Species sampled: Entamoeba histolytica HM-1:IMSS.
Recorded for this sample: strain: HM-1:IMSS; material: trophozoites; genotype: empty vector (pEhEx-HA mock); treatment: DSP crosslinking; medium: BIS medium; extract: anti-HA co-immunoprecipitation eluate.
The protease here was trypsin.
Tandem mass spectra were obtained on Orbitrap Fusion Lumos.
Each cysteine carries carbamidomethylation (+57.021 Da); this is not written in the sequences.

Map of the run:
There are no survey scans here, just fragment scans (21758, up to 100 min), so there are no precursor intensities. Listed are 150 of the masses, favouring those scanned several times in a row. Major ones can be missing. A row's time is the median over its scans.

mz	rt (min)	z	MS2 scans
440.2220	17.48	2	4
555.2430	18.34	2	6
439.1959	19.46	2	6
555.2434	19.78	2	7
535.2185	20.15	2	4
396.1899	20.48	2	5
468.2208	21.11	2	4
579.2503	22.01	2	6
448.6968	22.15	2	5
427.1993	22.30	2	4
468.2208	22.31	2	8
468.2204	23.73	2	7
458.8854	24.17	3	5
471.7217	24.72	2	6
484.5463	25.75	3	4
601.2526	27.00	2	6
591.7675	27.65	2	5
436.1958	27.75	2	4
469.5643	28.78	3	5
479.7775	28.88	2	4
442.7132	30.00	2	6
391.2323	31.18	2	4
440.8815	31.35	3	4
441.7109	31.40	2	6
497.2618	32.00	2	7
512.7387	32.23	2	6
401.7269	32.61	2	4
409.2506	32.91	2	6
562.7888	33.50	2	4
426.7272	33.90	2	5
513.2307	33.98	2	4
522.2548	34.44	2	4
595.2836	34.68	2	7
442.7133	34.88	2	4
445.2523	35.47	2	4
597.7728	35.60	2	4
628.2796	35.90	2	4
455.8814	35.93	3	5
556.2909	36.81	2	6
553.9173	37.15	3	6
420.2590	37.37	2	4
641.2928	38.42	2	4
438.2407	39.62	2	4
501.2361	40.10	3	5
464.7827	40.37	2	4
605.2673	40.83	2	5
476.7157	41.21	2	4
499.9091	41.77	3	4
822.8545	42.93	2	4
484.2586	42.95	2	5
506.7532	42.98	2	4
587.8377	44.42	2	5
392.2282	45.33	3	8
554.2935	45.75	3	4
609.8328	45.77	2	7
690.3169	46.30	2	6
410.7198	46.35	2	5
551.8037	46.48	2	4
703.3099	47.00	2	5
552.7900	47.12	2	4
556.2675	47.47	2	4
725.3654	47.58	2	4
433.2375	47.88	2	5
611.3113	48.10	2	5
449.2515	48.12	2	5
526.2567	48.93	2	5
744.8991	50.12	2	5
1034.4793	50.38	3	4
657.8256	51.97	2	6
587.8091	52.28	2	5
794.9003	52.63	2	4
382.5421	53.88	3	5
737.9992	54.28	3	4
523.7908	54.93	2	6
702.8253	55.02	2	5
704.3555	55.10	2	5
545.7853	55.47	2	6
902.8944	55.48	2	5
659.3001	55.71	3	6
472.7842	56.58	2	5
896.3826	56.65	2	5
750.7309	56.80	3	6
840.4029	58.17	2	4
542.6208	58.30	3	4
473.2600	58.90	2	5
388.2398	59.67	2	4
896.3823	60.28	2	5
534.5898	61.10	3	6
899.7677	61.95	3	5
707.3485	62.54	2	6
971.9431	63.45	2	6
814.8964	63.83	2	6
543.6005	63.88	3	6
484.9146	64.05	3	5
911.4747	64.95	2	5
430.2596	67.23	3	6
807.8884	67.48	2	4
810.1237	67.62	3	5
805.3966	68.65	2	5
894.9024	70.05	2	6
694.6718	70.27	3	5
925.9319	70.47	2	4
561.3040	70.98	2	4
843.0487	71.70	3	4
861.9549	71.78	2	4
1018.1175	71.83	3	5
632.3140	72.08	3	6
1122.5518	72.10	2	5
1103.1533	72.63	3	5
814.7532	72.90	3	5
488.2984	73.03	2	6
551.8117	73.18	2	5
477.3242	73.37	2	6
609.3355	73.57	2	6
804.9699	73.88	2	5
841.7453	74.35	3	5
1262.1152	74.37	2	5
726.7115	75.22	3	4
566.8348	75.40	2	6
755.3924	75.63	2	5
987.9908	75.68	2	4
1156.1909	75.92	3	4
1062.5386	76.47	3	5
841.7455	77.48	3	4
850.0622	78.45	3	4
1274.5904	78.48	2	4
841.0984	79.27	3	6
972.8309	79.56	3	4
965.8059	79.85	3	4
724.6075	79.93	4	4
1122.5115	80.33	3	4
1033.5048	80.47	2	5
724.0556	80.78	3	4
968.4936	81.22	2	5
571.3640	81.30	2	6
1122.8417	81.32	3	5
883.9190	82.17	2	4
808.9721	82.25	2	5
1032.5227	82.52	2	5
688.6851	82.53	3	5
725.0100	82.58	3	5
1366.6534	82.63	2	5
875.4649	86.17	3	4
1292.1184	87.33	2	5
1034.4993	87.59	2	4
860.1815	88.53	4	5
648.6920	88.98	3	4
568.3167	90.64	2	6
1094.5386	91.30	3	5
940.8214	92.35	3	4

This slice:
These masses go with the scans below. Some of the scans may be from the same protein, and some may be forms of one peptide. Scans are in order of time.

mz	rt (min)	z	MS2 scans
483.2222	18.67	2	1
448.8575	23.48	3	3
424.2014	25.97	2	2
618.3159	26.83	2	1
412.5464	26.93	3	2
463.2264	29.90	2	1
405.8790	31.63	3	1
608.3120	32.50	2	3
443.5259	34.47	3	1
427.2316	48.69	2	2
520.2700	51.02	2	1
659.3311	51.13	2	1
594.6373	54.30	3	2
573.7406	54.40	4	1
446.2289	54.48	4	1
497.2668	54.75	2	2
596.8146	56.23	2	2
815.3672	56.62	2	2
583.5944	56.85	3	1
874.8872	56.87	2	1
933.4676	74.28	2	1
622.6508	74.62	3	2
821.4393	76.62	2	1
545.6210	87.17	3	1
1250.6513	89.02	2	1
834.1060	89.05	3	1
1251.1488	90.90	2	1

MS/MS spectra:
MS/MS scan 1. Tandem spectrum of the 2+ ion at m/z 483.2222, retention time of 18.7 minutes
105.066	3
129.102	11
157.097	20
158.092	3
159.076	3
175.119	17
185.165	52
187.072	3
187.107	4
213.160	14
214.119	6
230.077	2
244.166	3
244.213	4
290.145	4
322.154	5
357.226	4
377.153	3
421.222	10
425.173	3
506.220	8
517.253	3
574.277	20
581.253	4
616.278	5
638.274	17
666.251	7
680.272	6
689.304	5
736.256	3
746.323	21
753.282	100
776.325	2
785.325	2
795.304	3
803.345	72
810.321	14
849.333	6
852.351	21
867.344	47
Ions assigned:
y1 +R: 175.12
y2 +D: 290.15
y4 +SE: 506.22
y5 +C: 666.25
y6 +S: 753.28
y7 +V: 852.35
b2 +IV: 213.16
y1-NH3: 158.09
y6-NH3: 736.26
a2: 185.17
VS internal: 187.11
Candidates:
#1 IVSCSEDR, near certain
Source protein: Actin-related protein 2/3 complex subunit (EHI_045000, C4LTB5)
Probably co-isolated: VGGDGCVM(+15.99)R, 2+, precursor 483.71. Ions: b2 157.10, b3 214.12, y2 322.15, y3 421.22, y4 581.25, y5 638.27, y7 810.32, y8 867.34

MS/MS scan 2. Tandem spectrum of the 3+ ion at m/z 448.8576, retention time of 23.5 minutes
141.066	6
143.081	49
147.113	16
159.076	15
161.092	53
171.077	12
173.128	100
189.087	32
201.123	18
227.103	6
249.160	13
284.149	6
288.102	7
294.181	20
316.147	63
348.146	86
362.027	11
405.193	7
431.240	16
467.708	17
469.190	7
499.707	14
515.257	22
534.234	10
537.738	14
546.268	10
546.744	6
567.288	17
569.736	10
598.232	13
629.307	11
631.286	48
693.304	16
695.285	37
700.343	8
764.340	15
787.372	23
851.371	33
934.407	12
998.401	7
Ions assigned:
y1 +K: 147.11
y2 +F: 294.18
y3 +H: 431.24
y4 +D: 546.27
y5 +M(+15.99): 693.30
y6 +A: 764.34
y7 +S: 851.37
y8 +M(+15.99): 998.40
y8^2: 499.71
b2 +ST: 189.09
y5-CH4SO: 629.31
y6-CH4SO: 700.34
y7-CH4SO: 787.37
y8-CH4SO: 934.41
y8-CH4SO^2: 467.71
y10-H2O^2: 569.74
b2-H2O: 171.08
a2: 161.09
Candidates:
#1 STGTM(+15.99)SAM(+15.99)DHFK, near certain
Source protein: Actin-related protein 2/3 complex subunit (EHI_045000, C4LTB5)

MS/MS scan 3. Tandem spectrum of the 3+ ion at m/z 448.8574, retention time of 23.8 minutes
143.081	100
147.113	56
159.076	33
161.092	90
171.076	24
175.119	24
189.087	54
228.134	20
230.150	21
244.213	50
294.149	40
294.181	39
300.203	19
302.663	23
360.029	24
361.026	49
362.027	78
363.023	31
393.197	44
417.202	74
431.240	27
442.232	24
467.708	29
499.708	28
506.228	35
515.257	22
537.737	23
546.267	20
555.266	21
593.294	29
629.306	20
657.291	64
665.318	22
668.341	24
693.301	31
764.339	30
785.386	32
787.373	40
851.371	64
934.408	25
The same precursor as scan 2 and at about the same time. The peaks in common include scan 2's y1, y2, y3, y4, y5, y6, y7 and y8^2.
Ions assigned:
y1 +K: 147.11
y2 +F: 294.18
y3 +H: 431.24
y4 +D: 546.27
y5 +M(+15.99): 693.30
y6 +A: 764.34
y7 +S: 851.37
y8^2 +M(+15.99): 499.71
b2 +ST: 189.09
y5-CH4SO: 629.31
y7-CH4SO: 787.37
y8-CH4SO: 934.41
y8-CH4SO^2: 467.71
b2-H2O: 171.08
a2: 161.09
Candidates:
#1 STGTM(+15.99)SAM(+15.99)DHFK, near certain
Source protein: Actin-related protein 2/3 complex subunit (EHI_045000, C4LTB5)

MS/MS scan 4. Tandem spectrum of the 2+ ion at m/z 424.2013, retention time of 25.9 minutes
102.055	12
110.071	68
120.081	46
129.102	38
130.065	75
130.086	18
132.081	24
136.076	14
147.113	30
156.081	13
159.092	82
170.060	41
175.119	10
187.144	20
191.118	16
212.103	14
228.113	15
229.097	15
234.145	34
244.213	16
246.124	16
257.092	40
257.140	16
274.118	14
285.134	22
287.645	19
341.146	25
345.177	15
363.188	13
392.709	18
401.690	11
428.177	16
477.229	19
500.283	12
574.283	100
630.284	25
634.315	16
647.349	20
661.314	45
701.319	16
Ions assigned:
y1 +K: 147.11
y2 +S: 234.15
y3 +E: 363.19
y4 +N: 477.23
y5 +P: 574.28
y5^2: 287.65
y6 +S: 661.31
b2 +WS: 274.12
y1-H2O: 129.10
y1-NH3: 130.09
y3-H2O: 345.18
a2: 246.12
PNE internal: 341.15
SPNE internal: 428.18
imm(E): 102.06
imm(W): 159.09
Candidates:
#1 WSPNESK, near certain
Source protein: Actin-related protein 2/3 complex subunit (EHI_045000, C4LTB5)

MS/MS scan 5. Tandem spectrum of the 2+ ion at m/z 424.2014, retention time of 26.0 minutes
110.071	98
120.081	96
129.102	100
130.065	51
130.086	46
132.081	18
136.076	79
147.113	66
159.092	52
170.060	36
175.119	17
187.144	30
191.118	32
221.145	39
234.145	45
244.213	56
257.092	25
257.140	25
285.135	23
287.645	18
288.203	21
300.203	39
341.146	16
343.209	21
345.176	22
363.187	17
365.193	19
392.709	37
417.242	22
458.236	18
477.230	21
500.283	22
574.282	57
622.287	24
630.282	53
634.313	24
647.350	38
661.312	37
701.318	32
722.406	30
The same precursor as scan 4 and at about the same time. The peaks in common include that scan's y1, y2, y3, y4, y5, y5^2 and y6.
Ions assigned:
y1 +K: 147.11
y2 +S: 234.15
y3 +E: 363.19
y4 +N: 477.23
y5 +P: 574.28
y5^2: 287.65
y6 +S: 661.31
y1-H2O: 129.10
y1-NH3: 130.09
y3-H2O: 345.18
PNE internal: 341.15
imm(W): 159.09
Candidates:
#1 WSPNESK, near certain
Source protein: Actin-related protein 2/3 complex subunit (EHI_045000, C4LTB5)

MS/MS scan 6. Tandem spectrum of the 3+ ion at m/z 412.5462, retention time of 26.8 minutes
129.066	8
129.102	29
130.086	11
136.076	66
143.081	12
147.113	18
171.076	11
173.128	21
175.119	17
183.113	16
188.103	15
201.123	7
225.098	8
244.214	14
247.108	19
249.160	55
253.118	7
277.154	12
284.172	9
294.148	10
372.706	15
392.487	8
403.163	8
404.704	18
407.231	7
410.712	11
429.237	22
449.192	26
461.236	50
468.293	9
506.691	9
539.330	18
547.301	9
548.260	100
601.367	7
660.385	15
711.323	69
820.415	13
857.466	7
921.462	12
Ions assigned:
y1 +K: 147.11
y2 +M(+15.99): 294.15
y4 +RP: 547.30
y5 +I: 660.39
y6 +C: 820.42
y6^2: 410.71
y7 +T: 921.46
y7^2: 461.24
y1-H2O: 129.10
y1-NH3: 130.09
y7-CH4SO: 857.47
y7-CH4SO^2: 429.24
a2: 188.10
Candidates:
#1 NTVTCIRPM(+15.99)K, near certain
Source protein: Actin-related protein 2/3 complex subunit (EHI_045000, C4LTB5)

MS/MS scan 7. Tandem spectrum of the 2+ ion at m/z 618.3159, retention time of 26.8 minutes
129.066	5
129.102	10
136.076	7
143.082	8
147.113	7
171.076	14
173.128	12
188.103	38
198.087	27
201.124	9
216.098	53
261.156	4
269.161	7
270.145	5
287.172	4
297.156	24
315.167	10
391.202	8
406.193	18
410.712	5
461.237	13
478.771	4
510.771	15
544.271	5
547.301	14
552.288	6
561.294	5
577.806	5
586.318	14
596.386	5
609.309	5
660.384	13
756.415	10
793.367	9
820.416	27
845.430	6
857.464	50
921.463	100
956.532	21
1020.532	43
The same neutral mass as scan 6, at another charge and at about the same time. Shared peaks include scan 6's y1, y4, y5, y6, y6^2, y7 and y7^2.
Ions assigned:
y1 +K: 147.11
y3 +PM(+15.99): 391.20
y4 +R: 547.30
y5 +I: 660.38
y6 +C: 820.42
y6^2: 410.71
y7 +T: 921.46
y7^2: 461.24
y8 +V: 1020.53
y8^2: 510.77
y9^2 +T: 561.29
b2 +NT: 216.10
b3 +V: 315.17
b7: 845.43
y1-H2O: 129.10
y5-CH4SO: 596.39
y6-CH4SO: 756.42
y7-CH4SO: 857.46
y8-CH4SO: 956.53
y8-CH4SO^2: 478.77
y9-H2O^2: 552.29
b2-H2O: 198.09
b3-H2O: 297.16
a2: 188.10
a3: 287.17
precursor-CH4SO^2: 586.32
precursor-H2O^2: 609.31
TV-CO internal: 173.13
TV internal: 201.12
Candidates:
#1 NTVTCIRPM(+15.99)K, near certain
Source protein: Actin-related protein 2/3 complex subunit (EHI_045000, C4LTB5)

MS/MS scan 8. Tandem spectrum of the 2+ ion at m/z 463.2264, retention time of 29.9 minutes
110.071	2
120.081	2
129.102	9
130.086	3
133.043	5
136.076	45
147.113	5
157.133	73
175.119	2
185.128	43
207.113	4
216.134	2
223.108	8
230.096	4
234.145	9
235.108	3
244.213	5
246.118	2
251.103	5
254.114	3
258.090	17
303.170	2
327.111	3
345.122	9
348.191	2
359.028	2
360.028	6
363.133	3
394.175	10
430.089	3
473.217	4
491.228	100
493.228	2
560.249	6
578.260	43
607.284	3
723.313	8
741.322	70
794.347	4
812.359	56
Ions assigned:
y1 +K: 147.11
y2 +S: 234.15
y3 +C: 394.18
y4 +P: 491.23
y4^2: 246.12
y5 +S: 578.26
y6 +Y: 741.32
y7 +A: 812.36
b2 +IA: 185.13
b3 +Y: 348.19
y1-H2O: 129.10
y1-NH3: 130.09
y2-H2O: 216.13
y4-H2O: 473.22
y5-H2O: 560.25
y6-H2O: 723.31
y7-H2O: 794.35
a2: 157.13
AY-CO internal: 207.11
YS-CO internal: 223.11
PC-CO internal: 230.10
AY internal: 235.11
YS internal: 251.10
PC internal: 258.09
SPC-H2O internal: 327.11
SPC internal: 345.12
imm(C(cam)): 133.04
imm(Y): 136.08
Candidates:
#1 IAYSPCSK, near certain
Source protein: Actin-related protein 2/3 complex subunit (EHI_045000, C4LTB5)

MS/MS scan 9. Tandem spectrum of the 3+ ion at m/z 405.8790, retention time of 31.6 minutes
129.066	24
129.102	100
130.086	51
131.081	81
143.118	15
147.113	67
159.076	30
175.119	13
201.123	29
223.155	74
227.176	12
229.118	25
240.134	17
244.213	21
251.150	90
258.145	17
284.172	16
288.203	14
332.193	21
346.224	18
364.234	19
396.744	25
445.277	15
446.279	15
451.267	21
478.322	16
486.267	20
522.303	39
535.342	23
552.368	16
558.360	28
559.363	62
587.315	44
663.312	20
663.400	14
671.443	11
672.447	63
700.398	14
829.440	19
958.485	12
Ions assigned:
y1 +K: 147.11
y2 +H: 284.17
y4 +TT: 486.27
y5 +T: 587.32
y6 +I: 700.40
y7 +E: 829.44
y8 +E: 958.49
b2 +SA: 159.08
b3 +V: 258.15
y1-H2O: 129.10
y1-NH3: 130.09
b3-H2O: 240.13
a2: 131.08
Candidates:
#1 SAVEEITTTHK, near certain
Source protein: Actin-related protein 2/3 complex subunit (EHI_045000, C4LTB5)
Probably co-isolated: HLLLGQK, 2+, precursor 404.76. Ions: b2 251.15, y3 332.19, b3 364.23, y4 445.28, y5 558.36, y6 671.44

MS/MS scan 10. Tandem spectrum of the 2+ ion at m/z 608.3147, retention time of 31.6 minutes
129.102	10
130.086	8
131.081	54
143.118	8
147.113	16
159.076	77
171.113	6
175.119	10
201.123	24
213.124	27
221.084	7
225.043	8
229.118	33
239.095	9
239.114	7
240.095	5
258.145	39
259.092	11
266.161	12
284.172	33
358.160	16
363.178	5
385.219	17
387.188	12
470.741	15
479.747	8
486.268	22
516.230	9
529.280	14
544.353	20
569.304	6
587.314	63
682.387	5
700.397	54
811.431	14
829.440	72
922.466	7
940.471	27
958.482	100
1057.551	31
The same neutral mass as scan 9, at another charge and at about the same time. Shared peaks include that scan's b3, y1, y2, y4, y5, y6, y7 and y8.
Ions assigned:
y1 +K: 147.11
y2 +H: 284.17
y3 +T: 385.22
y4 +T: 486.27
y5 +T: 587.31
y6 +I: 700.40
y7 +E: 829.44
y8 +E: 958.48
y8^2: 479.75
y9 +V: 1057.55
y9^2: 529.28
b2 +SA: 159.08
b3 +V: 258.15
b4 +E: 387.19
b5 +E: 516.23
y1-H2O: 129.10
y1-NH3: 130.09
y2-H2O: 266.16
y5-H2O: 569.30
y6-H2O: 682.39
y7-H2O: 811.43
y8-H2O: 940.47
y8-H2O^2: 470.74
a2: 131.08
AV-CO internal: 143.12
AV internal: 171.11
VE-CO internal: 201.12
VE internal: 229.12
TH internal: 239.11
EE internal: 259.09
VEE internal: 358.16
Candidates:
#1 SAVEEITTTHK, near certain
Source protein: Actin-related protein 2/3 complex subunit (EHI_045000, C4LTB5)

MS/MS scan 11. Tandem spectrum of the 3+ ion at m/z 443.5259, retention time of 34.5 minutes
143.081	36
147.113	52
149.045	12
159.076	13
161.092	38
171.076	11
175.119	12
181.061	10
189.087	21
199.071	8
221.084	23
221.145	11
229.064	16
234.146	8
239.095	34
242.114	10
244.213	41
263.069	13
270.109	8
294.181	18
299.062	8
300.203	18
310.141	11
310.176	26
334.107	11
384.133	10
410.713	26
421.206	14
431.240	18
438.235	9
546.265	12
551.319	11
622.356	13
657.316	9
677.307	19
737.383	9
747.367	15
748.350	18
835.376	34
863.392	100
Relative to scan 3, this peptide measures about 15.99 Da lighter. The peaks in common include scan 3's b2, y1, y2, y3 and y4. Shifted by that mass: that scan's y5 to 677.31, y6 to 748.35, y7 to 835.38.
Ions assigned:
y1 +K: 147.11
y2 +F: 294.18
y3 +H: 431.24
y4 +D: 546.27
y5 +M: 677.31
y6 +A: 748.35
y7 +S: 835.38
b2 +ST: 189.09
b2-H2O: 171.08
a2: 161.09
MDH internal: 384.13
Candidates:
#1 STGTM(+15.99)SAMDHFK, near certain
Source protein: Actin-related protein 2/3 complex subunit (EHI_045000, C4LTB5)
Probably co-isolated: M(+15.99)DAIQYK, 2+, precursor 442.71. Ions: b2 263.07, y2 310.18, b3 334.11, y3 438.24, y4 551.32, y5 622.36, y6 737.38

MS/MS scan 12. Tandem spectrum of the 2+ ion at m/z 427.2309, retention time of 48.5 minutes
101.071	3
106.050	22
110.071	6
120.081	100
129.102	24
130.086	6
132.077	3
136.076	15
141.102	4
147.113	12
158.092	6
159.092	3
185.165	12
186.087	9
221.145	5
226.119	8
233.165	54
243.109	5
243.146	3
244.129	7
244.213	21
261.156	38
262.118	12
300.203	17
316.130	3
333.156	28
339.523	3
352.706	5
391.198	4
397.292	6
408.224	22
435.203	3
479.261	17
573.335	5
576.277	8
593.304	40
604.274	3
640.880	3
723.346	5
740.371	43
Ions assigned:
y1 +K: 147.11
y3 +FN: 408.22
y4 +A: 479.26
y6 +FN: 740.37
b2 +IF: 261.16
b5 +NAF: 593.30
y1-H2O: 129.10
y1-NH3: 130.09
y2-NH3: 244.13
y3-NH3: 391.20
y6-NH3: 723.35
b2-H2O: 243.15
b5-NH3: 576.28
a2: 233.17
NA-CO internal: 158.09
NA internal: 186.09
FN internal: 262.12
FNA internal: 333.16
imm(F): 120.08
Candidates:
#1 IFNAFNK, near certain
Source protein: Actin-related protein 2/3 complex subunit (EHI_045000, C4LTB5)

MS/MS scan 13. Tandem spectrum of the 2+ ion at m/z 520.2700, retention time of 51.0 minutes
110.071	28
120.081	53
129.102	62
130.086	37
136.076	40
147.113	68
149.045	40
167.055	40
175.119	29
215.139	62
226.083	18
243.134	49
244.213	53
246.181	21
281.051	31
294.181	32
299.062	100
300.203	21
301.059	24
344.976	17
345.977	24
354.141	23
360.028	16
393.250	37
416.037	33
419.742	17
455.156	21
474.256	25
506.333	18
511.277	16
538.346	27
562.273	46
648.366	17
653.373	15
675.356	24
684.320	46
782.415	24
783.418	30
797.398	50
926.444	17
Ions assigned:
y1 +K: 147.11
y2 +F: 294.18
y6: 684.32
y7 +I: 797.40
y8 +E: 926.44
b2 +LE: 243.13
y1-H2O: 129.10
y1-NH3: 130.09
a2: 215.14
imm(F): 120.08
Candidates:
#1 LEISSSEFK, near certain
Source protein: Leucine-rich repeat containing protein (EHI_110830, C4LUC9)
Probably co-isolated: RQYNLVEDHLLR, 3+, precursor 519.28. Ions: y1 175.12, y4 538.35, b4 562.27, y5 653.37, b5 675.36, y6 782.42

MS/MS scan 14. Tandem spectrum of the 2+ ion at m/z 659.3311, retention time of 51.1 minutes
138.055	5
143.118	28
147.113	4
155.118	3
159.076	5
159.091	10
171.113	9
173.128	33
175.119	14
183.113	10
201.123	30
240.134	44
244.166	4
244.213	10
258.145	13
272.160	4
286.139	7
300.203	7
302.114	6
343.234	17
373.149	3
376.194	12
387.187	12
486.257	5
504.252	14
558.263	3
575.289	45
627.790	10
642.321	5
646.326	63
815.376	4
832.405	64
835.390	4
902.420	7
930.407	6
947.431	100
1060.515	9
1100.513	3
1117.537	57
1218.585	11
Ions assigned:
y1 +R: 175.12
y3 +SN: 376.19
y4 +Q: 504.25
y5 +A: 575.29
y6 +A: 646.33
y7 +W: 832.41
y8 +D: 947.43
y9 +I: 1060.52
y10 +G: 1117.54
y11 +T: 1218.59
b2 +VT: 201.12
b3 +G: 258.15
b5 +ID: 486.26
y5-NH3: 558.26
y7-NH3: 815.38
y8-NH3: 930.41
y10-NH3: 1100.51
b2-H2O: 183.11
b3-H2O: 240.13
a2: 173.13
GI-CO internal: 143.12
TG internal: 159.08
GI internal: 171.11
TGI internal: 272.16
GID internal: 286.14
DW internal: 302.11
DWA internal: 373.15
TGID internal: 387.19
imm(W): 159.09
Candidates:
#1 VTGIDWAAQSNR, near certain
Source protein: Actin-related protein 2/3 complex subunit (EHI_045000, C4LTB5)

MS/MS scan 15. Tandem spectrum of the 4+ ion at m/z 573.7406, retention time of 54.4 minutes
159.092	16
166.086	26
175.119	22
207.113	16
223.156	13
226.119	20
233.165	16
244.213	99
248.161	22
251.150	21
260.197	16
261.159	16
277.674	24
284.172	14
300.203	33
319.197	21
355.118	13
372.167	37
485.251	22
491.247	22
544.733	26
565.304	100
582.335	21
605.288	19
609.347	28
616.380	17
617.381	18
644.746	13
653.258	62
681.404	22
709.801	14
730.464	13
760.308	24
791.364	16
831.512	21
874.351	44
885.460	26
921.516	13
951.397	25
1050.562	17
Ions assigned:
y2 +TK: 248.16
y3 +A: 319.20
y5 +GD: 491.25
y6 +N: 605.29
y7 +W: 791.36
y8 +C: 951.40
y9^2 +H: 544.73
y11^2 +GC: 653.26
y12^2 +I: 709.80
b3 +SFH: 372.17
b4 +L: 485.25
b6 +CD: 760.31
b7 +N: 874.35
y11-NH3^2: 644.75
a2: 207.11
GCH internal: 355.12
imm(W): 159.09
Candidates:
#1 SFHLCDNIGCHCWNGDATK, near certain
Source protein: Actin-related protein 2/3 complex subunit (EHI_045000, C4LTB5)

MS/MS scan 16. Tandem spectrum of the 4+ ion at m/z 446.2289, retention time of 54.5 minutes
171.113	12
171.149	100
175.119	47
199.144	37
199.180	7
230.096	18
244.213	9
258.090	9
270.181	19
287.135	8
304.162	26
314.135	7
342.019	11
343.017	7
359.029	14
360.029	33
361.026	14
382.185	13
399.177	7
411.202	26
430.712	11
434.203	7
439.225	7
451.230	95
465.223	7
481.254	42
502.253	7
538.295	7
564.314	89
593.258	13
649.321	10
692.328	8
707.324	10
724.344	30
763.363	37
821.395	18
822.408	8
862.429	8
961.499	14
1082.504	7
Ions assigned:
y1 +R: 175.12
y2 +E: 304.16
y3 +F: 451.23
y4 +L: 564.31
y5 +C: 724.34
y6 +P: 821.40
y6^2: 411.20
y8 +FN: 1082.50
y11^2 +GHH: 707.32
b2 +VV: 199.14
b3 +A: 270.18
b9: 961.50
b9^2: 481.25
y2-NH3: 287.14
y3-NH3: 434.20
a2: 171.15
VA internal: 171.11
PC-CO internal: 230.10
PC internal: 258.09
HFN internal: 399.18
Candidates:
#1 VVAVGHHFNPCLFER, near certain
Source protein: Actin-related protein 2/3 complex subunit (EHI_045000, C4LTB5)

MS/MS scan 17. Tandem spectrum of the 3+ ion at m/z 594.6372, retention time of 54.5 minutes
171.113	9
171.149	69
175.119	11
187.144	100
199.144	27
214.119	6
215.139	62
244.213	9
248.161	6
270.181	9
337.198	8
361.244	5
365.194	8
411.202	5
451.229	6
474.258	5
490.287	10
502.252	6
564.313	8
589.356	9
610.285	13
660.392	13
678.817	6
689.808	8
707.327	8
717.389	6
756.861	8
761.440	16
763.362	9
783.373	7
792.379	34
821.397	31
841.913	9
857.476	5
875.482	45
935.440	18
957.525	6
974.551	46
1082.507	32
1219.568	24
Same neutral mass as scan 16, at another charge and at about the same time. The peaks in common include scan 16's b3, y1, y3, y4, y6, y6^2, y8 and y11^2.
Ions assigned:
y1 +R: 175.12
y3 +FE: 451.23
y4 +L: 564.31
y6 +PC: 821.40
y6^2: 411.20
y7 +N: 935.44
y8 +F: 1082.51
y9 +H: 1219.57
y9^2: 610.29
y10^2 +H: 678.82
y11^2 +G: 707.33
y12^2 +V: 756.86
y13^2 +A: 792.38
y14^2 +V: 841.91
b2 +VV: 199.14
b3 +A: 270.18
y13-H2O^2: 783.37
a2: 171.15
VA internal: 171.11
AVGH internal: 365.19
Candidates:
#1 VVAVGHHFNPCLFER, near certain
Source protein: Actin-related protein 2/3 complex subunit (EHI_045000, C4LTB5)

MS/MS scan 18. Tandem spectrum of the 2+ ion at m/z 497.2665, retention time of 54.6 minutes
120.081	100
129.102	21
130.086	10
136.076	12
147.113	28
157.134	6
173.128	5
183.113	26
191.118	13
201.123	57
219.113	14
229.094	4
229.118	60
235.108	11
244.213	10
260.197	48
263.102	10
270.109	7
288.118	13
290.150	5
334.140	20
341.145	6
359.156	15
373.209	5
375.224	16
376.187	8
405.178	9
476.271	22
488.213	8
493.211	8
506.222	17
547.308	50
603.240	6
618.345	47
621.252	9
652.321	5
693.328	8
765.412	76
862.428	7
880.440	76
Ions assigned:
y1 +K: 147.11
y2 +I: 260.20
y3 +D: 375.22
y4 +T: 476.27
y5 +A: 547.31
y6 +A: 618.35
y7 +F: 765.41
y8 +D: 880.44
b2 +ID: 229.12
b3 +F: 376.19
y1-H2O: 129.10
y1-NH3: 130.09
y8-H2O: 862.43
a2: 201.12
FA-CO internal: 191.12
FA internal: 219.11
DF-CO internal: 235.11
DF internal: 263.10
ATD-H2O internal: 270.11
ATD internal: 288.12
FAA internal: 290.15
DFA internal: 334.14
AATD internal: 359.16
DFAA internal: 405.18
imm(F): 120.08
Candidates:
#1 IDFAATDIK, near certain
Source protein: Actin-related protein 2/3 complex subunit (EHI_045000, C4LTB5)

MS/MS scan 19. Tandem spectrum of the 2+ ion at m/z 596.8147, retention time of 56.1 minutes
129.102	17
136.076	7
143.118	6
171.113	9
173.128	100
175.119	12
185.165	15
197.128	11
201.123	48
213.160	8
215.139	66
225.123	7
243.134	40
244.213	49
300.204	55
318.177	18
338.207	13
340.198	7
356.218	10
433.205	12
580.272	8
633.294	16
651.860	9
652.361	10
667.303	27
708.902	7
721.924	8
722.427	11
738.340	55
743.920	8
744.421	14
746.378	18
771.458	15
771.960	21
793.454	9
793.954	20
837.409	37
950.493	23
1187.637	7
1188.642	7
Ions assigned:
y3 +GNK: 318.18
y4 +D: 433.21
y5 +F: 580.27
y6 +S: 667.30
y7 +A: 738.34
y8 +V: 837.41
y9 +I: 950.49
b2 +EI: 243.13
b3 +I: 356.22
y1-H2O: 129.10
b2-H2O: 225.12
b3-H2O: 338.21
a2: 215.14
Candidates:
#1 EIIVASFDGNK, near certain
Source protein: Actin-related protein 2/3 complex subunit (EHI_045000, C4LTB5)

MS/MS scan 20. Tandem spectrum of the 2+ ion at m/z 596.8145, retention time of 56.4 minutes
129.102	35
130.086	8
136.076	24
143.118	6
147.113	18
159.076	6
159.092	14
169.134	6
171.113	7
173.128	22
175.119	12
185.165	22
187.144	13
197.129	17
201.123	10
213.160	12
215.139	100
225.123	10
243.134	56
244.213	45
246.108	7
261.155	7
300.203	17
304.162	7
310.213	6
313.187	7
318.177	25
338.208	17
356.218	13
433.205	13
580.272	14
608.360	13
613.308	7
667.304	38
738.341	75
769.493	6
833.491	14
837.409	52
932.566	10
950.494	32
Same precursor as scan 19 and at about the same time. Recurring here: scan 19's b3, y3, y4, y5, y6, y7, y8 and y9.
Ions assigned:
y1 +K: 147.11
y2 +N: 261.16
y3 +G: 318.18
y4 +D: 433.21
y5 +F: 580.27
y6 +S: 667.30
y7 +A: 738.34
y8 +V: 837.41
y9 +I: 950.49
b2 +EI: 243.13
b3 +I: 356.22
y1-H2O: 129.10
y1-NH3: 130.09
b2-H2O: 225.12
b3-H2O: 338.21
a2: 215.14
VA-CO internal: 143.12
AS internal: 159.08
VA internal: 171.11
IV-CO internal: 185.17
IV internal: 213.16
Candidates:
#1 EIIVASFDGNK, near certain
Source protein: Actin-related protein 2/3 complex subunit (EHI_045000, C4LTB5)

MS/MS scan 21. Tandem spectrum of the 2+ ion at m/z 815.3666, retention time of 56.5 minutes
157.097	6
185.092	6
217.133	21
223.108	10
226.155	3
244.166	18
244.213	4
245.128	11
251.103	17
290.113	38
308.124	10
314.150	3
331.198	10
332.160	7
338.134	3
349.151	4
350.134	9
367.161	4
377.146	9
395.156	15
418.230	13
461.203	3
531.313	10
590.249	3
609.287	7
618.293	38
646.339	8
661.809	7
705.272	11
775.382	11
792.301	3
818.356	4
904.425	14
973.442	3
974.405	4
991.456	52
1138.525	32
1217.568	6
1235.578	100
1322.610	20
Ions assigned:
y2 +PK: 244.17
y3 +S: 331.20
y4 +S: 418.23
y5 +I: 531.31
y6 +D: 646.34
y7 +E: 775.38
y8 +E: 904.43
y9 +S: 991.46
y10 +F: 1138.53
y11 +P: 1235.58
y11^2: 618.29
y12 +S: 1322.61
y12^2: 661.81
b3 +GSY: 308.12
b4 +S: 395.16
y2-H2O: 226.16
y9-H2O: 973.44
y11-H2O: 1217.57
y11-H2O^2: 609.29
b3-H2O: 290.11
b4-H2O: 377.15
a4: 367.16
SP-CO internal: 157.10
SP internal: 185.09
PF-CO internal: 217.13
SY-CO internal: 223.11
PF internal: 245.13
SY internal: 251.10
SPF-H2O internal: 314.15
SPF internal: 332.16
SYS internal: 338.13
PFSE internal: 461.20
PFSEE internal: 590.25
PFSEED internal: 705.27
Candidates:
#1 GSYSPFSEEDISSPK, near certain
Source protein: Actin-related protein 2/3 complex subunit (EHI_045000, C4LTB5)

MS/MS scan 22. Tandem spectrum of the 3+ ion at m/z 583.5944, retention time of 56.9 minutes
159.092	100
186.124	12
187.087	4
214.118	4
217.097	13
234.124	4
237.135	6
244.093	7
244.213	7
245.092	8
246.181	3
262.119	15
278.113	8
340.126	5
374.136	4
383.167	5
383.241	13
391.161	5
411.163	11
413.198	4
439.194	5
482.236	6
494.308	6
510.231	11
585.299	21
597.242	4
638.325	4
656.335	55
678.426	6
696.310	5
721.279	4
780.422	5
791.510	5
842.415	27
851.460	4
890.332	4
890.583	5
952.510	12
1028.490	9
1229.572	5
Ions assigned:
y2 +VK: 246.18
y3 +H: 383.24
y5 +SD: 585.30
y6 +A: 656.34
y7 +W: 842.42
y8 +W: 1028.49
y10 +SN: 1229.57
b2 +FN: 262.12
b3 +E: 391.16
b6 +ESN: 721.28
y6-H2O: 638.33
y7-NH3^2: 413.20
b2-NH3: 245.09
b3-NH3: 374.14
b7-NH3: 890.33
a2: 234.12
HV internal: 237.14
NE internal: 244.09
SDH internal: 340.13
ASDH internal: 411.16
SDHV internal: 439.19
imm(W): 159.09
Candidates:
#1 FNEESNWWASDHVK, near certain
Source protein: Actin-related protein 2/3 complex subunit (EHI_045000, C4LTB5)
Probably co-isolated: YNVIAIPIHK, 2+, precursor 584.35. Ions: b2 278.11, y4 494.31, y6 678.43, y7 791.51, y8 890.58

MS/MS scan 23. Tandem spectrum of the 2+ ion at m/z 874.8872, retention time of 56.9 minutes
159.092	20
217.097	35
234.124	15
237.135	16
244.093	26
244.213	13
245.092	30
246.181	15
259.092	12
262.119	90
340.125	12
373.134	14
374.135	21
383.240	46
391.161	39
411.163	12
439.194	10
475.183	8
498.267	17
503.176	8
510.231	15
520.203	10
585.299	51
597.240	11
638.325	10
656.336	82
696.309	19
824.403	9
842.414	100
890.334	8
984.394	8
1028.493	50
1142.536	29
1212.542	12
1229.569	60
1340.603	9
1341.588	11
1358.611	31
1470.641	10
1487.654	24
The same neutral mass as scan 22, in a different charge state and at about the same time. Recurring here: that scan's b3, y2, y3, y5, y6, y7, y8 and y10.
Ions assigned:
y2 +VK: 246.18
y3 +H: 383.24
y4 +D: 498.27
y5 +S: 585.30
y6 +A: 656.34
y7 +W: 842.41
y8 +W: 1028.49
y9 +N: 1142.54
y10 +S: 1229.57
y11 +E: 1358.61
y12 +E: 1487.65
b2 +FN: 262.12
b3 +E: 391.16
b4 +E: 520.20
y6-H2O: 638.33
y7-H2O: 824.40
y10-NH3: 1212.54
y11-H2O: 1340.60
y11-NH3: 1341.59
b2-NH3: 245.09
b3-NH3: 374.14
b4-NH3: 503.18
b7-NH3: 890.33
a2: 234.12
HV internal: 237.14
NE internal: 244.09
EE internal: 259.09
SDH internal: 340.13
NEE internal: 373.13
ASDH internal: 411.16
SDHV internal: 439.19
imm(W): 159.09
Candidates:
#1 FNEESNWWASDHVK, near certain
Source protein: Actin-related protein 2/3 complex subunit (EHI_045000, C4LTB5)

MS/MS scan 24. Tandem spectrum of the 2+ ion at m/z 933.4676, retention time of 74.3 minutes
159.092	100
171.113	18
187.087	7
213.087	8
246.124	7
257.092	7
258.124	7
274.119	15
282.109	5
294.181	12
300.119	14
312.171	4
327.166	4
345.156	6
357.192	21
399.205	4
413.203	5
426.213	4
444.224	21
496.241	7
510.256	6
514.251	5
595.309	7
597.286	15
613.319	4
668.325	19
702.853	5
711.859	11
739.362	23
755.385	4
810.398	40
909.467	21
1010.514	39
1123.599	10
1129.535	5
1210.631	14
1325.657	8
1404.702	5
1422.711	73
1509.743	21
Ions assigned:
y2 +FK: 294.18
y4 +TD: 510.26
y5 +S: 597.29
y6 +A: 668.33
y7 +A: 739.36
y8 +A: 810.40
y9 +V: 909.47
y10 +T: 1010.51
y11 +L: 1123.60
y12 +S: 1210.63
y13 +D: 1325.66
y14 +P: 1422.71
y14^2: 711.86
y15 +S: 1509.74
b2 +VA: 171.11
b3 +W: 357.19
b4 +S: 444.22
y14-H2O: 1404.70
y14-H2O^2: 702.85
b4-H2O: 426.21
PD internal: 213.09
WS-CO internal: 246.12
AW internal: 258.12
WS internal: 274.12
SPD-H2O internal: 282.11
SPD internal: 300.12
AWS internal: 345.16
PDSL internal: 413.20
PDSLT internal: 514.25
PDSLTV internal: 613.32
imm(W): 159.09
Candidates:
#1 VAWSPDSLTVAAASTDFK, near certain
Source protein: Actin-related protein 2/3 complex subunit (EHI_045000, C4LTB5)

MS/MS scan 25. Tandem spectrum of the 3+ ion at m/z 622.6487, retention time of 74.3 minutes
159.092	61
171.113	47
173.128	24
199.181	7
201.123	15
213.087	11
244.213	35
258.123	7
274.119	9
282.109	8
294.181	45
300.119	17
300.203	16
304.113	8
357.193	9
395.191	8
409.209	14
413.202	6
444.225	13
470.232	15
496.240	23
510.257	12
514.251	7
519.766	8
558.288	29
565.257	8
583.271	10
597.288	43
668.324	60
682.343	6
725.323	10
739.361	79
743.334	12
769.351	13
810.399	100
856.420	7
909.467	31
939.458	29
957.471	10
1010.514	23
The same neutral mass as scan 24, at another charge and at about the same time. Recurring here: scan 24's y2, y4, y5, y6, y7, y8, y9 and y10.
Ions assigned:
y2 +FK: 294.18
y3 +D: 409.21
y4 +T: 510.26
y5 +S: 597.29
y6 +A: 668.32
y7 +A: 739.36
y8 +A: 810.40
y9 +V: 909.47
y10 +T: 1010.51
b2 +VA: 171.11
b3 +W: 357.19
b4 +S: 444.23
b7 +PDS: 743.33
b8 +L: 856.42
b9 +T: 957.47
b7-H2O: 725.32
b9-H2O: 939.46
SL-CO internal: 173.13
SL internal: 201.12
PD internal: 213.09
AW internal: 258.12
WS internal: 274.12
SPD-H2O internal: 282.11
SPD internal: 300.12
STD internal: 304.11
PDSL internal: 413.20
PDSLT internal: 514.25
imm(W): 159.09
Candidates:
#1 VAWSPDSLTVAAASTDFK, near certain
Source protein: Actin-related protein 2/3 complex subunit (EHI_045000, C4LTB5)

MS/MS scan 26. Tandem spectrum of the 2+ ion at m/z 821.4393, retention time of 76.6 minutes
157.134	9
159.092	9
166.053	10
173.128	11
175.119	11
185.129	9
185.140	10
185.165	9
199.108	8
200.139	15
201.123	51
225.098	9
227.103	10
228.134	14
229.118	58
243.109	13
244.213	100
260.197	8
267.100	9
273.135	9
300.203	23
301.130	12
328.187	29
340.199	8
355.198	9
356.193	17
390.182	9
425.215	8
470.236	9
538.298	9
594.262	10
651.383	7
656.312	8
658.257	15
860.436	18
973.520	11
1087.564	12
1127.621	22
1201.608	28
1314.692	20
Ions assigned:
y2 +IK: 260.20
y7: 860.44
y8 +L: 973.52
y9 +N: 1087.56
y10 +N: 1201.61
y11 +L: 1314.69
b2 +DL: 229.12
b3 +V: 328.19
a2: 201.12
Candidates:
#1 DLVLNNLDNLEEIK, near certain
Source protein: Leucine-rich repeat containing protein (EHI_110830, C4LUC9)

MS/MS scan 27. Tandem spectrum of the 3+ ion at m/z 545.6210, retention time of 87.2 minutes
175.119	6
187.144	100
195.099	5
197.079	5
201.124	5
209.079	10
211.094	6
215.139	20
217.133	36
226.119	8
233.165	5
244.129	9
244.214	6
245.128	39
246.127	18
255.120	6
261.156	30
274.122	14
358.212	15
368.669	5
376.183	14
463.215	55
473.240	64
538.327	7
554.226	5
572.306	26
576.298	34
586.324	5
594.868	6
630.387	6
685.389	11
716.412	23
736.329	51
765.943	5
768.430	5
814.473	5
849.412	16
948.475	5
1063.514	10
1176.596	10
Ions assigned:
y2 +NK: 261.16
y3 +D: 376.18
y4 +S: 463.22
y5 +I: 576.30
y6 +C: 736.33
y6^2: 368.67
y7 +L: 849.41
y8 +V: 948.48
y9 +D: 1063.51
y10 +L: 1176.60
b2 +TL: 215.14
y2-NH3: 244.13
b7-H2O: 768.43
a2: 187.14
IS internal: 201.12
PF-CO internal: 217.13
PF internal: 245.13
LC-CO internal: 246.13
LC internal: 274.12
LPF internal: 358.21
PFLD internal: 473.24
PFLDV internal: 572.31
PFLDVL internal: 685.39
Candidates:
#1 TLPFLDVLCISDNK, near certain
Source protein: Actin-related protein 2/3 complex subunit (EHI_045000, C4LTB5)

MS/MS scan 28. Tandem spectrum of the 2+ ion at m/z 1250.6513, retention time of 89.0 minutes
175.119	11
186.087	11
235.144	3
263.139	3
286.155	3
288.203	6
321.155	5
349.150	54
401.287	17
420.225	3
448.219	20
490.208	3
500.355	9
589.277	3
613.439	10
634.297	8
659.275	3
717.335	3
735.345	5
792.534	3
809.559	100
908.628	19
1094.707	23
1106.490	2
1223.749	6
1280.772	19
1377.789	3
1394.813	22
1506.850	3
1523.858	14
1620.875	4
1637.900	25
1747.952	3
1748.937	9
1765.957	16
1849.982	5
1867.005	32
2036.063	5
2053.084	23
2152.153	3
Ions assigned:
y1 +R: 175.12
y2 +L: 288.20
y3 +L: 401.29
y4 +V: 500.36
y5 +L: 613.44
y7 +PV: 809.56
y8 +V: 908.63
y9 +W: 1094.71
y10 +E: 1223.75
y11 +G: 1280.77
y12 +N: 1394.81
y13 +E: 1523.86
y14 +N: 1637.90
y15 +Q: 1765.96
y16 +T: 1867.01
y17 +W: 2053.08
y18 +V: 2152.15
b2 +NA: 186.09
b3 +Y: 349.15
b4 +V: 448.22
b5 +W: 634.30
b6 +T: 735.35
b9 +QNE: 1106.49
y7-NH3: 792.53
y12-NH3: 1377.79
y14-NH3: 1620.88
y15-H2O: 1747.95
y15-NH3: 1748.94
y16-NH3: 1849.98
y17-NH3: 2036.06
b6-H2O: 717.34
a3: 321.16
a4: 420.23
YV-CO internal: 235.14
YV internal: 263.14
VW internal: 286.16
Candidates:
#1 NAYVWTQNENGEWVPVLVLLR, near certain
Source protein: Actin-related protein 2/3 complex subunit (EHI_045000, C4LTB5)

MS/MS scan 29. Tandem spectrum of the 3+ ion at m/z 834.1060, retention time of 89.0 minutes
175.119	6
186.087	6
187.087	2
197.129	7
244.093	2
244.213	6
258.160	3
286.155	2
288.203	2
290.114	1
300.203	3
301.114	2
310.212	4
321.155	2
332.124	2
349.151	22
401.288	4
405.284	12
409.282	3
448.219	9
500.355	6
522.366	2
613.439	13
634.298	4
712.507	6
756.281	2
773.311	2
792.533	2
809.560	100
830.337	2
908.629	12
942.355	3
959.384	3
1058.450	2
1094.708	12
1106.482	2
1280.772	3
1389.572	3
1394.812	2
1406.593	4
The same neutral mass as scan 28, in a different charge state and at about the same time. The peaks in common include scan 28's y3, y4, y5, y7, y8, y9, y11 and y12.
Ions assigned:
y1 +R: 175.12
y2 +L: 288.20
y3 +L: 401.29
y4 +V: 500.36
y5 +L: 613.44
y6 +V: 712.51
y7 +P: 809.56
y7^2: 405.28
y8 +V: 908.63
y9 +W: 1094.71
y11 +GE: 1280.77
y12 +N: 1394.81
b2 +NA: 186.09
b3 +Y: 349.15
b4 +V: 448.22
b5 +W: 634.30
b9: 1106.48
b12 +NGE: 1406.59
y7-NH3: 792.53
b3-NH3: 332.12
b12-NH3: 1389.57
a3: 321.16
VP internal: 197.13
NE internal: 244.09
VW-CO internal: 258.16
VW internal: 286.16
ENG internal: 301.11
PVL internal: 310.21
VPVL internal: 409.28
PVLVL internal: 522.37
Candidates:
#1 NAYVWTQNENGEWVPVLVLLR, near certain
Source protein: Actin-related protein 2/3 complex subunit (EHI_045000, C4LTB5)

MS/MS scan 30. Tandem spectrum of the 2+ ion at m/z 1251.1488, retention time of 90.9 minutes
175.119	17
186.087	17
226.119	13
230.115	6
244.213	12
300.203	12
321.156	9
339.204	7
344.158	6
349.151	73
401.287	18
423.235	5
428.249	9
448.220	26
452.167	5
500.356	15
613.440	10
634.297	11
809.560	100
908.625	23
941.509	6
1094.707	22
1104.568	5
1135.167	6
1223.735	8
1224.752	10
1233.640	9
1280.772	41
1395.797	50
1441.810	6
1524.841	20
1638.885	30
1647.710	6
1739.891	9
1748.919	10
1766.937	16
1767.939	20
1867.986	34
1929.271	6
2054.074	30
Against scan 29, the neutral mass is about 0.99 Da heavier. Recurring here: scan 29's y1, y3, y4, y5, y7, y8, y9 and y11. Moved by the same mass: scan 29's y12 to 1395.80.
Ions assigned:
y1 +R: 175.12
y3 +LL: 401.29
y4 +V: 500.36
y5 +L: 613.44
y7 +PV: 809.56
y8 +V: 908.63
y9 +W: 1094.71
y11 +GE: 1280.77
y12 +N(+0.98): 1395.80
y13 +E: 1524.84
y14 +N: 1638.89
y15 +Q: 1766.94
y16 +T: 1867.99
y17 +W: 2054.07
b2 +NA: 186.09
b3 +Y: 349.15
b4 +V: 448.22
b5 +W: 634.30
y15-H2O: 1748.92
a3: 321.16
TQ internal: 230.12
TQN internal: 344.16
y15 iso1: 1767.94
Candidates:
#1 NAYVWTQNEN(+0.98)GEWVPVLVLLR, near certain
Source protein: Actin-related protein 2/3 complex subunit (EHI_045000, C4LTB5)

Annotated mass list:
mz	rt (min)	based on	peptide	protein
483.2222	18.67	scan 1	IVSCSEDR	Actin-related protein 2/3 complex subunit (C4LTB5)
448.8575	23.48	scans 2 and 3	STGTM(+15.99)SAM(+15.99)DHFK	Actin-related protein 2/3 complex subunit (C4LTB5)
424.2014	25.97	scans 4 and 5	WSPNESK	Actin-related protein 2/3 complex subunit (C4LTB5)
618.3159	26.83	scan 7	NTVTCIRPM(+15.99)K	Actin-related protein 2/3 complex subunit (C4LTB5)
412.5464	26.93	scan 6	NTVTCIRPM(+15.99)K	Actin-related protein 2/3 complex subunit (C4LTB5)
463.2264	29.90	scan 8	IAYSPCSK	Actin-related protein 2/3 complex subunit (C4LTB5)
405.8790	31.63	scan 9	SAVEEITTTHK	Actin-related protein 2/3 complex subunit (C4LTB5)
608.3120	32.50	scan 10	SAVEEITTTHK	Actin-related protein 2/3 complex subunit (C4LTB5)
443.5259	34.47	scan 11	STGTM(+15.99)SAMDHFK	Actin-related protein 2/3 complex subunit (C4LTB5)
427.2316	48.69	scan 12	IFNAFNK	Actin-related protein 2/3 complex subunit (C4LTB5)
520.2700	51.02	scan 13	LEISSSEFK	Leucine-rich repeat containing protein (C4LUC9)
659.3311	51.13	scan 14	VTGIDWAAQSNR	Actin-related protein 2/3 complex subunit (C4LTB5)
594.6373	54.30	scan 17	VVAVGHHFNPCLFER	Actin-related protein 2/3 complex subunit (C4LTB5)
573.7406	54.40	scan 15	SFHLCDNIGCHCWNGDATK	Actin-related protein 2/3 complex subunit (C4LTB5)
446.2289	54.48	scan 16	VVAVGHHFNPCLFER	Actin-related protein 2/3 complex subunit (C4LTB5)
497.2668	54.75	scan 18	IDFAATDIK	Actin-related protein 2/3 complex subunit (C4LTB5)
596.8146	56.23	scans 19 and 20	EIIVASFDGNK	Actin-related protein 2/3 complex subunit (C4LTB5)
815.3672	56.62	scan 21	GSYSPFSEEDISSPK	Actin-related protein 2/3 complex subunit (C4LTB5)
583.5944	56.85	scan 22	FNEESNWWASDHVK	Actin-related protein 2/3 complex subunit (C4LTB5)
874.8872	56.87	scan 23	FNEESNWWASDHVK	Actin-related protein 2/3 complex subunit (C4LTB5)
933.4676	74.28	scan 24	VAWSPDSLTVAAASTDFK	Actin-related protein 2/3 complex subunit (C4LTB5)
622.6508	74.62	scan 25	VAWSPDSLTVAAASTDFK	Actin-related protein 2/3 complex subunit (C4LTB5)
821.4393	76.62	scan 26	DLVLNNLDNLEEIK	Leucine-rich repeat containing protein (C4LUC9)
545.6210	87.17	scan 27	TLPFLDVLCISDNK	Actin-related protein 2/3 complex subunit (C4LTB5)
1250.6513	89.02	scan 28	NAYVWTQNENGEWVPVLVLLR	Actin-related protein 2/3 complex subunit (C4LTB5)
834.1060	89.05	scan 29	NAYVWTQNENGEWVPVLVLLR	Actin-related protein 2/3 complex subunit (C4LTB5)
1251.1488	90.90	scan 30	NAYVWTQNEN(+0.98)GEWVPVLVLLR	Actin-related protein 2/3 complex subunit (C4LTB5)

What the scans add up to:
- Scans 1, 2, 3, 4, 5, 6, 7, 8, 9, 10, 11, 12, 14, 15, 16, 17, 18, 19, 20, 21, 22, 23, 24, 25, 27, 28, 29 and 30: 17 peptides of Actin-related protein 2/3 complex subunit (EHI_045000, C4LTB5). These scans cover residues 6-43, 57-113, 128-141, 150-167, 170-176, 182-196, 252-280, 299-310 and 322-342 of its 366 residues.
- Scans 13 and 26: 2 peptides of Leucine-rich repeat containing protein (EHI_110830, C4LUC9). These scans cover residues 386-394 and 404-417 of its 468 residues.